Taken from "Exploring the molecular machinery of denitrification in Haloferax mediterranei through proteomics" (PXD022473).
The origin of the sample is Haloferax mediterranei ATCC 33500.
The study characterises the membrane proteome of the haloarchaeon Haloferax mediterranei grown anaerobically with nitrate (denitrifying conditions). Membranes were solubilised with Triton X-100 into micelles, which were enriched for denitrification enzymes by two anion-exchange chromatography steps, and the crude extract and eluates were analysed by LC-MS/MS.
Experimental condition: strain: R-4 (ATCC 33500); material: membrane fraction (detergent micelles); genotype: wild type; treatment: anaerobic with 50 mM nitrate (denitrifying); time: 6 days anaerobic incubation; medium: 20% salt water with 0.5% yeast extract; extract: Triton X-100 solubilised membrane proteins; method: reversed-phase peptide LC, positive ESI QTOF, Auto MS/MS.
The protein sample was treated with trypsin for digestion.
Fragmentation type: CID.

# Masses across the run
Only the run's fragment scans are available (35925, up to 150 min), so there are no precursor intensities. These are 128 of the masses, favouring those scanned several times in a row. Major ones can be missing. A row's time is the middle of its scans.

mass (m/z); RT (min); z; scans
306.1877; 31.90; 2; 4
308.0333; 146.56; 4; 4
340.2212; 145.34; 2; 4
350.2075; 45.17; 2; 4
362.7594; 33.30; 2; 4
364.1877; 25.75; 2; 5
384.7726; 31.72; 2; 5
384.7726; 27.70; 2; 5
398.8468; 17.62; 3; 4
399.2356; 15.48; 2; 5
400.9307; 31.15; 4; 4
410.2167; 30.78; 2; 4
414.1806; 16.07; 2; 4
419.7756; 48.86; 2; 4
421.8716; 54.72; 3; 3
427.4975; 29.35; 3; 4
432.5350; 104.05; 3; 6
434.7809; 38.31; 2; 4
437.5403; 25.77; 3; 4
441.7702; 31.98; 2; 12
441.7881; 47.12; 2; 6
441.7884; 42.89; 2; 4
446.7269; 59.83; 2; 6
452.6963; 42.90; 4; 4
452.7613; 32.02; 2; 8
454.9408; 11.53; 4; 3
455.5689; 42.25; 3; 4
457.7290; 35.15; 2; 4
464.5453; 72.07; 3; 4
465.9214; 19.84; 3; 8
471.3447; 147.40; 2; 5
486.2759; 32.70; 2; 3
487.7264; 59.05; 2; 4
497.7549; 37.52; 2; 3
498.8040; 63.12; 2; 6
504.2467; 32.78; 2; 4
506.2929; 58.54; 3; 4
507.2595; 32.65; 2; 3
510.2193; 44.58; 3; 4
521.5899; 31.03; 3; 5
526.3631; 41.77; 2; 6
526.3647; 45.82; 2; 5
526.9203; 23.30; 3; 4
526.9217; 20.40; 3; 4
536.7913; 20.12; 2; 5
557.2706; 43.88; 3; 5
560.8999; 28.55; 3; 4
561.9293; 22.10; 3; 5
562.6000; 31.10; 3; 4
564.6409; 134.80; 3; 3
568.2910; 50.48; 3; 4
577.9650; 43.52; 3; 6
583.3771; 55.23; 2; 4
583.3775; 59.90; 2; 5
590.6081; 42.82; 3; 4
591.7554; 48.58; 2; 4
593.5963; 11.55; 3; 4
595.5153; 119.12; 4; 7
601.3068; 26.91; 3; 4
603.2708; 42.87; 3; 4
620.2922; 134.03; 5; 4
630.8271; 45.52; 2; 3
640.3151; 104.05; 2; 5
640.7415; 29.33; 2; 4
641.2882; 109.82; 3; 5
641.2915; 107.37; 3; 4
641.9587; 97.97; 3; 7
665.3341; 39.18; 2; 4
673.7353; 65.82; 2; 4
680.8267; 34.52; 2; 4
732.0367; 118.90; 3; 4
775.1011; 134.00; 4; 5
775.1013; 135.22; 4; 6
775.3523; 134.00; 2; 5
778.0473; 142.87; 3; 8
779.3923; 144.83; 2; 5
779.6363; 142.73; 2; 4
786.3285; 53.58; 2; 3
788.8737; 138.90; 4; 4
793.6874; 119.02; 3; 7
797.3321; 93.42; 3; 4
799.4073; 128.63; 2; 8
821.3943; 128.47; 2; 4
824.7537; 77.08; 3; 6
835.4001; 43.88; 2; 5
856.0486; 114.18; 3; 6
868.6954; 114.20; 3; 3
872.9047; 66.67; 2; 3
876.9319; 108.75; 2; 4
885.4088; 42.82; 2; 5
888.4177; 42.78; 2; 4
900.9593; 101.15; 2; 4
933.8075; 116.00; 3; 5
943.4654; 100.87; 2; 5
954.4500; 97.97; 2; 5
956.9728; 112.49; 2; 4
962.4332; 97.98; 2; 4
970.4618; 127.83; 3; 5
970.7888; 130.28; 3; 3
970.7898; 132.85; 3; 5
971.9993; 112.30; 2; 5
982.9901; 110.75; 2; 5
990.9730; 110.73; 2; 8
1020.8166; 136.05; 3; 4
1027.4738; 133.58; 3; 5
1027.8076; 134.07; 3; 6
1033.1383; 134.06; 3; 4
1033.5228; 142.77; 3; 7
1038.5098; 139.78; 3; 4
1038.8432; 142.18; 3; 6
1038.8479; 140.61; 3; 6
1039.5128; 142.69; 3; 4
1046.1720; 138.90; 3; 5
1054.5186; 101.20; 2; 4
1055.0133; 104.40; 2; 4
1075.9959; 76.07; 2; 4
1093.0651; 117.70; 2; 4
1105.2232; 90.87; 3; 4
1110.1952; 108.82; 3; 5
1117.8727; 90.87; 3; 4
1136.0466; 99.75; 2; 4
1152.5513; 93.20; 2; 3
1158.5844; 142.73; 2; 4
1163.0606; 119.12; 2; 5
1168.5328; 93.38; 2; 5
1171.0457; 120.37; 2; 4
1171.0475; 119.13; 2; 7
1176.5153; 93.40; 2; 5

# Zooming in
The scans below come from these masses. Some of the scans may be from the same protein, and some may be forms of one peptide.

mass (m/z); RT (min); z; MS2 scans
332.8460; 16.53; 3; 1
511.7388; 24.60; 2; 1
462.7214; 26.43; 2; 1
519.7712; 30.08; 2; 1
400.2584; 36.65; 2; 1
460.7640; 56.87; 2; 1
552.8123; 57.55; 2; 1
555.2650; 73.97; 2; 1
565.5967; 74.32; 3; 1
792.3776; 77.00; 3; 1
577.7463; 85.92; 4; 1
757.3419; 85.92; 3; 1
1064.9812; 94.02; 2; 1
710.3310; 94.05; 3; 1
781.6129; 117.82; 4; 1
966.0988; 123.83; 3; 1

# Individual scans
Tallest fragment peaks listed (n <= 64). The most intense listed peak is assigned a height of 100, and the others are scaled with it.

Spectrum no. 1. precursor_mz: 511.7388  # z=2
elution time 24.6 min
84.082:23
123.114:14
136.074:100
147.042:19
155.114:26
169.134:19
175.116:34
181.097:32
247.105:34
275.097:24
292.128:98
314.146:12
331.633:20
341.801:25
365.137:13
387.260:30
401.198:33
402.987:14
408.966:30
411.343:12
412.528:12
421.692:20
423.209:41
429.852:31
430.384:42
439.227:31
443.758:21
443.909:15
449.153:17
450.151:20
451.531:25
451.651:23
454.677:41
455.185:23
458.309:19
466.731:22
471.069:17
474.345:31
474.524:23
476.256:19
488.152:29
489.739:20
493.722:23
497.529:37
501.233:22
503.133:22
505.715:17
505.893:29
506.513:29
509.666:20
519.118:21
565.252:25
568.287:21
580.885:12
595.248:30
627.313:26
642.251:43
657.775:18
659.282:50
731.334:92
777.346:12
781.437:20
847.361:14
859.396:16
Sequences that fit:
1. YQYEYTR 90%
Interpreted peaks:
y_1	175.116
y_3	439.227
y_5	731.334
y_6	859.396
b_2	292.128
b_3	455.185
y_6-NH3 2+	421.692
b_2-NH3	275.097
immonium Y	136.074

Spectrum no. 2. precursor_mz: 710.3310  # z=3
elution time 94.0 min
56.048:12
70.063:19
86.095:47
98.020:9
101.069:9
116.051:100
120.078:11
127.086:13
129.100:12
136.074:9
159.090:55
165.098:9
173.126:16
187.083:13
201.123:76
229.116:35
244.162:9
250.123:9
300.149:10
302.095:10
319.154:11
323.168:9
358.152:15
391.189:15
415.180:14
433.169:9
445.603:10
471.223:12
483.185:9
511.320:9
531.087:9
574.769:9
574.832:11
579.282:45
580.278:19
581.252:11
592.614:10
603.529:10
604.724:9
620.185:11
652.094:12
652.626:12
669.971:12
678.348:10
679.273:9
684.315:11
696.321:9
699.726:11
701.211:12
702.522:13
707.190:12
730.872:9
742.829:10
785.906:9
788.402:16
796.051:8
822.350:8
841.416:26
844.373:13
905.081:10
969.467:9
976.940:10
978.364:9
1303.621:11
Sequences that fit:
1. DLADADIEMWQYVPYGDK 90%
Interpreted peaks:
y_5	579.282
y_6	678.348
y_7	841.416
y_8	969.467
b_2	229.116
b_4	415.180
b_7-H2O	696.321
a_2	201.123
immonium P	70.063
immonium L/I	86.095
immonium Y	136.074
immonium W	159.090

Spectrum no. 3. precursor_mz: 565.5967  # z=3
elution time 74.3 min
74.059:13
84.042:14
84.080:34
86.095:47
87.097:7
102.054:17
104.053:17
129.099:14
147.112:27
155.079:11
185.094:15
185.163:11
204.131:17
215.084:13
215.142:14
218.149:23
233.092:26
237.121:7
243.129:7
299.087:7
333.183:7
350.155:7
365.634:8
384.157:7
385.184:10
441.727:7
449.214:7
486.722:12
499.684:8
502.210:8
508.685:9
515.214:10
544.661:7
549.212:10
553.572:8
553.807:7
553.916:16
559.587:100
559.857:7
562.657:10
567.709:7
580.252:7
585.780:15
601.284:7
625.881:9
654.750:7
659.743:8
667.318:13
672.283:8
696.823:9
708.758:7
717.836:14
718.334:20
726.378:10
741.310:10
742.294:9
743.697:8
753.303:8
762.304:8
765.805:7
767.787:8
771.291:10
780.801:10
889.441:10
Sequences that fit: no confident match

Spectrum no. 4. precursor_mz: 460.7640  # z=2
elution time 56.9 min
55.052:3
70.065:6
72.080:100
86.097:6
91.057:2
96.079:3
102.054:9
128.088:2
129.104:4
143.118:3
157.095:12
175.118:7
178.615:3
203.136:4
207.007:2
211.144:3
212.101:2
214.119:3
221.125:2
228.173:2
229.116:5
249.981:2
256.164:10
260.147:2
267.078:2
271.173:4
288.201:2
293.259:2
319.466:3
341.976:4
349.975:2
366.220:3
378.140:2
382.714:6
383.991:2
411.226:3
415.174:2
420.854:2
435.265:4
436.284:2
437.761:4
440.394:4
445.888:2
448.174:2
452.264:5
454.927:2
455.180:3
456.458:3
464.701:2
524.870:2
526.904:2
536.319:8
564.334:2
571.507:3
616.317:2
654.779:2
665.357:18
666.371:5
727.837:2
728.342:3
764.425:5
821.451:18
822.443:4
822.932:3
Sequences that fit:
1. VGVETFIR 99%
Interpreted peaks:
y_1	175.118
y_2	288.201
y_3	435.265
y_4	536.319
y_5	665.357
y_6	764.425
y_6 2+	382.714
y_7	821.451
y_7 2+	411.226
b_2	157.095
b_3	256.164
y_2-NH3	271.173
y_4-NH3 2+	260.147
a_2	129.104
int(VE)	229.116
immonium V	72.080
immonium L/I	86.097
immonium E	102.054

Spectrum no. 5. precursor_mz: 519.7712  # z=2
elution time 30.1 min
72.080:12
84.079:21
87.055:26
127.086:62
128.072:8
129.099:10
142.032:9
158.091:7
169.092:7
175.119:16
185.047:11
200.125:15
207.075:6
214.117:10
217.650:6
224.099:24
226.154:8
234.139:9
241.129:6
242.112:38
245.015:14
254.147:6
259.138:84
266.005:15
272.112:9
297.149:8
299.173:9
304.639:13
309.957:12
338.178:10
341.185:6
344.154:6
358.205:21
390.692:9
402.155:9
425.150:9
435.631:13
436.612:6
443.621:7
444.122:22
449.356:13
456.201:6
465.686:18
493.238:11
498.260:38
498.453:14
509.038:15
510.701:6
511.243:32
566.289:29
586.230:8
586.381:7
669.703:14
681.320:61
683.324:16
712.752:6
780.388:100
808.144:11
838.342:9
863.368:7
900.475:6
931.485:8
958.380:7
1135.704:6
Sequences that fit:
1. SK[+43.0058]VDEVYR 65%
2. [+43.0058]-SKVDEVYR 25%
The doubt is over which residue is modified.
Interpreted peaks for the leading candidate:
y_1	175.119
y_2	338.178
y_4	566.289
y_5	681.320
y_6	780.388
y_6 2+	390.692
b_2	259.138
b_3	358.205
y_1-NH3	158.091
b_2-H2O	241.129
b_2-NH3	242.112
b_3-NH3	341.185
b_4-NH3	456.201
b_6-H2O	683.324
parent-NH3 2+	511.243
immonium V	72.080

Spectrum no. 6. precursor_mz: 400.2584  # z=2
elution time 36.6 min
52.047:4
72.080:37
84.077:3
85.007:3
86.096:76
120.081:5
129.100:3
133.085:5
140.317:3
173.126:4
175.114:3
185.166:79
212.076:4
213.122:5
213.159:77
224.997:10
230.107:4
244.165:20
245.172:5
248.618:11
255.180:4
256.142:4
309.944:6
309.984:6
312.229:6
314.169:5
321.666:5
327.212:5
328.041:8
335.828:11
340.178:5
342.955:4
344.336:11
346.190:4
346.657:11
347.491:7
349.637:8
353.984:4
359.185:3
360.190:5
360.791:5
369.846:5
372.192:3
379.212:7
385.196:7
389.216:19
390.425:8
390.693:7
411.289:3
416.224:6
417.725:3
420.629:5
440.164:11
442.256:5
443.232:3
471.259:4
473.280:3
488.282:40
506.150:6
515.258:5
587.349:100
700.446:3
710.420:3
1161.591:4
Sequences that fit:
1. VIVVVDR 90%
Interpreted peaks:
y_3	389.216
y_4	488.282
y_5	587.349
y_6	700.446
b_2	213.159
b_3	312.229
b_4	411.289
y_3-NH3	372.192
y_4-NH3	471.259
a_2	185.166
int(VVD)	314.169
immonium V	72.080
immonium L/I	86.096

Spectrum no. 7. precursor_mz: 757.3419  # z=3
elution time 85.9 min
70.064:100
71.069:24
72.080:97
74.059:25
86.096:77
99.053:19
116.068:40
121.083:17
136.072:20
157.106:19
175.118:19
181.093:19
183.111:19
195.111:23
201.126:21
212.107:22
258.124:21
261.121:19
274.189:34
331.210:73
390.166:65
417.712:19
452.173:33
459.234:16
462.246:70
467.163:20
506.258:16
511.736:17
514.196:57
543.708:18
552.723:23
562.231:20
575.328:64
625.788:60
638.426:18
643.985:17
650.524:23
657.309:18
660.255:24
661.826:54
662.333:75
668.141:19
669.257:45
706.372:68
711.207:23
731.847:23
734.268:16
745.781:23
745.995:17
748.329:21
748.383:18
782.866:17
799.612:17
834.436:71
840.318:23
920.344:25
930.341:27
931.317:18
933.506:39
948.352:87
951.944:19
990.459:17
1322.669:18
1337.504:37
Sequences that fit:
1. DMHDQYGTPYEVQMLMGVR 99%
Interpreted peaks:
y_1	175.118
y_2	274.189
y_3	331.210
y_4	462.246
y_5	575.328
y_6	706.372
y_7	834.436
y_7 2+	417.712
y_8	933.506
y_11	1322.669
y_11 2+	661.826
b_8	948.352
b_11	1337.504
b_11 2+	669.257
y_1-H2O	157.106
b_8-H2O	930.341
b_8-NH3	931.317
b_9-H2O 2+	514.196
b_11-H2O 2+	660.255
int(PY)	261.121
int(PYE)	390.166
int(PYEVQM)	748.329
immonium P	70.064
immonium V	72.080
immonium T	74.059
immonium L/I	86.096
y_11 2+ iso1	662.333

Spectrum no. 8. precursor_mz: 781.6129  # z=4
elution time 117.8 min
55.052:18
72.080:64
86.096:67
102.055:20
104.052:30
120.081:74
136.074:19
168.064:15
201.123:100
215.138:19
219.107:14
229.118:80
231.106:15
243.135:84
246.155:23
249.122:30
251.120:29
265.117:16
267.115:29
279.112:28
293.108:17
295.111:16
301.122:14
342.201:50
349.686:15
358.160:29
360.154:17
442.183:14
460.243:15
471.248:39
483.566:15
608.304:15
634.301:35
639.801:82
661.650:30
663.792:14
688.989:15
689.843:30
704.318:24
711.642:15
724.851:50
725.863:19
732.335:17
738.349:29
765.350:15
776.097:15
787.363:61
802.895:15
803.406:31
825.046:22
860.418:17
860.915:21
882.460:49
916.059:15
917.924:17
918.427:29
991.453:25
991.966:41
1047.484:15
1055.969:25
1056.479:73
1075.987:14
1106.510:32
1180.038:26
Sequences that fit:
1. DLLEYMFTEFDDGVAVGSHDPSMIAHAR 99%
Interpreted peaks:
y_2	246.155
y_6 2+	349.686
y_8	882.460
y_12 2+	639.801
y_14 2+	724.851
y_14 3+	483.566
y_16 2+	802.895
y_17 2+	860.418
y_18 2+	917.924
y_19 2+	991.453
y_20 2+	1055.969
y_20 3+	704.318
y_21 2+	1106.510
y_22 2+	1180.038
b_2	229.118
b_3	342.201
b_4	471.248
b_5	634.301
b_6	765.350
y_20-NH3 2+	1047.484
a_2	201.123
int(LE-CO)	215.138
int(LE)	243.135
int(FT)	249.122
int(YM-CO)	267.115
int(YM)	295.111
immonium V	72.080
immonium L/I	86.096
immonium E	102.055
immonium M	104.052
immonium F	120.081
immonium Y	136.074
y_17 2+ iso1	860.915
y_18 2+ iso1	918.427

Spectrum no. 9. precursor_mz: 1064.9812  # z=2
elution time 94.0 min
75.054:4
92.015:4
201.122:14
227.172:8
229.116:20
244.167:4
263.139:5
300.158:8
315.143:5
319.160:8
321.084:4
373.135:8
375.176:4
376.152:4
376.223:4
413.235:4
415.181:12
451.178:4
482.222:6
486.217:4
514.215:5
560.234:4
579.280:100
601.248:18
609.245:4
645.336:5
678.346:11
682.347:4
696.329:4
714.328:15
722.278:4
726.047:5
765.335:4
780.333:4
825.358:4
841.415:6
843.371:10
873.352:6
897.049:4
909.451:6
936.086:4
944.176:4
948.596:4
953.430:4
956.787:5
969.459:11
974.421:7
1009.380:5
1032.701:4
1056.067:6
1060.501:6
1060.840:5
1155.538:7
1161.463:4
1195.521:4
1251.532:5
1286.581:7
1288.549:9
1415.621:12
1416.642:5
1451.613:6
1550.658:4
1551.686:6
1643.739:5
Same neutral mass as scan 2, at another charge and at about the same time. The peaks in common include that scan's b_2, b_4, y_5, y_6, y_7 and y_8.
Sequences that fit:
1. DLADADIEMWQYVPYGDK 99%
Interpreted peaks:
y_3	319.160
y_4	482.222
y_5	579.280
y_6	678.346
y_7	841.415
y_8	969.459
y_9	1155.538
y_10	1286.581
y_11	1415.621
y_13	1643.739
b_2	229.116
b_3	300.158
b_4	415.181
b_5	486.217
b_6	601.248
b_7	714.328
b_8	843.371
b_9	974.421
b_11	1288.549
b_12	1451.613
b_13	1550.658
b_7-H2O	696.329
b_8-H2O	825.358
a_2	201.122
int(YV)	263.139
int(WQ)	315.143
int(ADAD)	373.135
int(MWQY)	609.245

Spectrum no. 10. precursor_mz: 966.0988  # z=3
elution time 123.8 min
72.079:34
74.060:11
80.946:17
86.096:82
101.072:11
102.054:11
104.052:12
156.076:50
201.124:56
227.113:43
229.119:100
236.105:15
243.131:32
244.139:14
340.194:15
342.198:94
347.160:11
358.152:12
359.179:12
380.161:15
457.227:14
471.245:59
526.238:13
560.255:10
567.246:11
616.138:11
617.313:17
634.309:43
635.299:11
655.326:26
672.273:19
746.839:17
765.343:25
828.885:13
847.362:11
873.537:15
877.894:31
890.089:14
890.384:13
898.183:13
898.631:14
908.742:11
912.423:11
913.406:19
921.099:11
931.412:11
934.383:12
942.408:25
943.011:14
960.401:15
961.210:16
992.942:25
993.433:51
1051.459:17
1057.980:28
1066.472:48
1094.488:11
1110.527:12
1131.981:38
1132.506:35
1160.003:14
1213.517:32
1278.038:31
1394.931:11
Compared with scan 8, this peptide measures about 227.15 Da lighter. The peaks in common include that scan's b_2, b_3, b_4, b_5 and b_6. Moved by the same mass, divided by the ion's charge: scan 8's y_8 to 655.326 (y_6 here), y_12 2+ to 526.238 (y_10 2+ here), y_17 2+ to 746.839 (y_15 2+ here), y_19 2+ to 877.894 (y_17 2+ here), y_20 2+ to 942.408 (y_18 2+ here).
Sequences that fit:
1. DLLEYMFTEFDDGVAVGSHDPSMIAH 99%
Interpreted peaks:
y_1	156.076
y_2	227.113
y_3	340.194
y_6	655.326
y_10	1051.459
y_10 2+	526.238
y_15 2+	746.839
y_17 2+	877.894
y_18 2+	942.408
y_19 2+	992.942
y_20 2+	1066.472
y_21 2+	1131.981
y_23 2+	1278.038
b_2	229.119
b_3	342.198
b_4	471.245
b_5	634.309
b_6	765.343
b_7	912.423
b_22 2+	1213.517
y_11-H2O	1132.506
a_2	201.124
int(LE)	243.131
int(MFT)	380.161
immonium V	72.079
immonium T	74.060
immonium L/I	86.096
immonium E	102.054
immonium M	104.052

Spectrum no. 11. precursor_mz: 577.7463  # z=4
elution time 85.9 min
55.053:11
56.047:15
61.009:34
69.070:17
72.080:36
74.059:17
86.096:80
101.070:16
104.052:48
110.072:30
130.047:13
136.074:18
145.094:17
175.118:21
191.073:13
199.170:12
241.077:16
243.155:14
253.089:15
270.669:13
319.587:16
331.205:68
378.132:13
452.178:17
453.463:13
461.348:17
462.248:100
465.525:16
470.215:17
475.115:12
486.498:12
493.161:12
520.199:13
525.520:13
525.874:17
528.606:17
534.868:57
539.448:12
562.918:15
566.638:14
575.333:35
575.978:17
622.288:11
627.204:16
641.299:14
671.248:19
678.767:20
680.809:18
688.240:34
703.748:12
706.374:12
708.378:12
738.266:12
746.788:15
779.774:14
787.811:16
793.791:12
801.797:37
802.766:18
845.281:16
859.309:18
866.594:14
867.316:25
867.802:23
Sequences that fit:
1. DMHDQYGTPYEVQMLMGVR with a potassium ion in place of a proton (+37.956 Da) (unlocalised) 40%
Interpreted peaks:
y_1	175.118
y_3	331.205
y_4	462.248
y_5	575.333
y_6	706.374
y_11 2+	680.809
b_11 2+	688.240
b_13 2+	801.797
b_14 2+	867.316
b_4-H2O 2+	241.077
immonium V	72.080
immonium T	74.059
immonium L/I	86.096
immonium Q	101.070
immonium M	104.052
immonium H	110.072
immonium Y	136.074

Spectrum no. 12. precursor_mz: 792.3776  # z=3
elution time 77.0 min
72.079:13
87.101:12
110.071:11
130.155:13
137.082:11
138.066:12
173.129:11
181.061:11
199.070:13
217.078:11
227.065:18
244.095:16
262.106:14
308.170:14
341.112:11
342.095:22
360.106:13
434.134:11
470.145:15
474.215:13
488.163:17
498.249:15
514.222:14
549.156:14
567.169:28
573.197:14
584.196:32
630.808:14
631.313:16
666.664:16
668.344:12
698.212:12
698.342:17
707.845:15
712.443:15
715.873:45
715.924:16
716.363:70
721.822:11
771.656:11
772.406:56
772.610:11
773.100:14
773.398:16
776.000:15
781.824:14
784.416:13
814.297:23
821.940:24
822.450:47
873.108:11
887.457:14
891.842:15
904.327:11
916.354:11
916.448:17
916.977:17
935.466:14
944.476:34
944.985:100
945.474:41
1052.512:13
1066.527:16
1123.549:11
Sequences that fit:
1. EDDQGGMVIGLHAGPN[+0.9840]GQIFYR 65%
2. EDDQGGMVIGLHAGPNGQ[+0.9840]IFYR 15%
The doubt is over which residue is modified.
Interpreted peaks for the leading candidate:
y_8 2+	498.249
y_9	1052.512
y_10	1123.549
y_11 2+	630.808
y_13 2+	715.873
y_14 2+	772.406
y_15 2+	821.940
y_16 2+	887.457
y_18 2+	944.476
b_3	360.106
b_4	488.163
b_2-H2O	227.065
b_3-H2O	342.095
b_4-H2O	470.145
b_6-H2O	584.196
b_8-H2O	814.297
a_2	217.078
int(GLH)	308.170
immonium V	72.079
immonium H	110.071
y_11 2+ iso1	631.313

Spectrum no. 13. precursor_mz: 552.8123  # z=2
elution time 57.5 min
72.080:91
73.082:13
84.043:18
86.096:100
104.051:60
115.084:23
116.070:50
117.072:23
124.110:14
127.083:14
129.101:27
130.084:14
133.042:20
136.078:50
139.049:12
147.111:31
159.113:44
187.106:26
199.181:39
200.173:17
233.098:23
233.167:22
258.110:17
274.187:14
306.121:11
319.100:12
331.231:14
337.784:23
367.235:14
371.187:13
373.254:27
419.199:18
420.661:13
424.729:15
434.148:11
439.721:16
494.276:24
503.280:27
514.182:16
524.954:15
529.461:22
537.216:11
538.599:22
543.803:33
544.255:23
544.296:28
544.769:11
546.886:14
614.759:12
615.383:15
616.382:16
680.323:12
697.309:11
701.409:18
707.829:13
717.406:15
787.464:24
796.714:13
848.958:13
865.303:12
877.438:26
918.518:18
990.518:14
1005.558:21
Sequences that fit:
1. VSMTAELVVR 99%
Interpreted peaks:
y_2	274.187
y_3	373.254
y_5	615.383
y_7	787.464
y_8	918.518
y_9	1005.558
y_9 2+	503.280
b_2	187.106
b_4	419.199
y_9-H2O 2+	494.276
a_2	159.113
parent-H2O 2+	543.803
parent-NH3 2+	544.296
immonium V	72.080
immonium E-H2O	84.043
immonium L/I	86.096
immonium M	104.051

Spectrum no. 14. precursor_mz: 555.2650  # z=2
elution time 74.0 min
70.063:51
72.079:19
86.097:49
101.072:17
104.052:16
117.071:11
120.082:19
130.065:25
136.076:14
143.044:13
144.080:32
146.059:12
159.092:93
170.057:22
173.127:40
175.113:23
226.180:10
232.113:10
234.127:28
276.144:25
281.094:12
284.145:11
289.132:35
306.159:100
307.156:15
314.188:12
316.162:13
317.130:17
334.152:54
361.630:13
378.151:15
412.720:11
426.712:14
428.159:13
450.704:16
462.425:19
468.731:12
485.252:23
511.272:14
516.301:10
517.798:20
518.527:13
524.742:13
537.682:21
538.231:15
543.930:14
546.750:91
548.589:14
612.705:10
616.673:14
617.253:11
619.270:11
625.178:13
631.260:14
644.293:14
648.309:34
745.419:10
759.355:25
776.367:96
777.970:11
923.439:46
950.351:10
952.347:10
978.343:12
Sequences that fit:
1. WFQYFYR 95%
Interpreted peaks:
y_3	485.252
y_4	648.309
y_5	776.367
y_6	923.439
b_2	334.152
a_2	306.159
parent-NH3 2+	546.750
immonium Q	101.072
immonium F	120.082
immonium Y	136.076
immonium W	159.092

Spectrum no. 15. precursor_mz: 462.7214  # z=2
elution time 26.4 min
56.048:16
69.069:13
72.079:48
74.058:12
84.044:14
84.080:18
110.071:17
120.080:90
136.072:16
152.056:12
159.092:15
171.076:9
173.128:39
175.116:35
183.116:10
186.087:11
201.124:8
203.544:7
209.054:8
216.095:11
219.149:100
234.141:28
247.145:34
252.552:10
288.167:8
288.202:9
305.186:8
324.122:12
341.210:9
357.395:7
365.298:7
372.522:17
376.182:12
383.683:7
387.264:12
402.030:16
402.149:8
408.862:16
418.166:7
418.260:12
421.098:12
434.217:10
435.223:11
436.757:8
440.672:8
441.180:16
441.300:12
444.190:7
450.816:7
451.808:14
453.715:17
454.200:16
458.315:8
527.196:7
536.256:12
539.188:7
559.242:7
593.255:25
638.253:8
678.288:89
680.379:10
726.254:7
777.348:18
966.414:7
Sequences that fit:
1. FVEDC[+57.0215]VR 90%
Interpreted peaks:
y_1	175.116
y_3	434.217
y_5	678.288
y_6	777.348
b_2	247.145
b_3	376.182
a_2	219.149
parent-H2O 2+	453.715
parent-NH3 2+	454.200
immonium V	72.079
immonium E-H2O	84.044
immonium F	120.080

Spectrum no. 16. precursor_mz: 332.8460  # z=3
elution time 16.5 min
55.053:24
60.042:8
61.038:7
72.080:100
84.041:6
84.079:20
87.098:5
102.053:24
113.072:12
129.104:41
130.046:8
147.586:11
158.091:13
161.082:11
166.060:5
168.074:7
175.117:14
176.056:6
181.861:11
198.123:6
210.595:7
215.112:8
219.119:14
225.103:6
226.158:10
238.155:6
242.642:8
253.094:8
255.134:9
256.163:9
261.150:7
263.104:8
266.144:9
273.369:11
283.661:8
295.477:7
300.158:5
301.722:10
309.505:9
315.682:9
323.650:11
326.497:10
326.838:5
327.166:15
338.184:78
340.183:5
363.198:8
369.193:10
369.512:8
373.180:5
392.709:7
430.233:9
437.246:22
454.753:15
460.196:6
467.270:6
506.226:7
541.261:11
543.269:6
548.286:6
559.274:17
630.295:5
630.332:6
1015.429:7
Sequences that fit:
1. SKVDEVYR at M+1 99%
Interpreted peaks:
y_1	175.117
y_2	338.184
y_3	437.246
y_7 2+	454.753
b_4	430.233
b_5	559.274
y_1-NH3	158.091
y_2-NH3 2+	161.082
y_4-H2O	548.286
b_2-H2O	198.123
b_5-H2O	541.261
parent-NH3 3+	326.838
immonium V	72.080

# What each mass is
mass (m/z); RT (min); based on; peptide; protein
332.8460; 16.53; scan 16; SKVDEVYR at M+1; yusM
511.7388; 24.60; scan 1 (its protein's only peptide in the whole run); YQYEYTR; fba (rests on one peptide)
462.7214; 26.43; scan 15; FVEDC[+57.0215]VR; mptA
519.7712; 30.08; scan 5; SK[+43.0058]VDEVYR (site uncertain); yusM
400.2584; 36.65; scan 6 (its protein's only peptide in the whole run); VIVVVDR; pyrE (rests on one peptide)
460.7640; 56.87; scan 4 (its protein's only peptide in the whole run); VGVETFIR; udp (rests on one peptide)
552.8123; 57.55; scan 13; VSMTAELVVR; mptA
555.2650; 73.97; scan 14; WFQYFYR; yusM
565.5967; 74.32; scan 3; not assigned; -
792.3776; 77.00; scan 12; EDDQGGMVIGLHAGPN[+0.9840]GQIFYR (uncertain); nosL, if the peptide is right
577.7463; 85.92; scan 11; DMHDQYGTPYEVQMLMGVR with a potassium ion in place of a proton (+37.956 Da); the site is not settled (only a guess); yusM, if the peptide is right
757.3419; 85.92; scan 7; DMHDQYGTPYEVQMLMGVR; yusM
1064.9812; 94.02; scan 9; DLADADIEMWQYVPYGDK; yusM
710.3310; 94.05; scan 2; DLADADIEMWQYVPYGDK; yusM
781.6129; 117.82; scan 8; DLLEYMFTEFDDGVAVGSHDPSMIAHAR; yusM
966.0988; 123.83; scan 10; DLLEYMFTEFDDGVAVGSHDPSMIAH; yusM

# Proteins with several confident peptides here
- Scans 2, 5, 7, 8, 9, 10, 14 and 16: 6 peptides of proline dehydrogenase (yusM, I3R3V4). These scans cover residues 176-230 and 236-260 of its 279 residues. Scan 11 may belong here too.
- Scans 13 and 15: 2 peptides of GTP cyclohydrolase MptA (mptA, I3R734). These scans cover residues 107-116 and 251-257 of its 308 residues.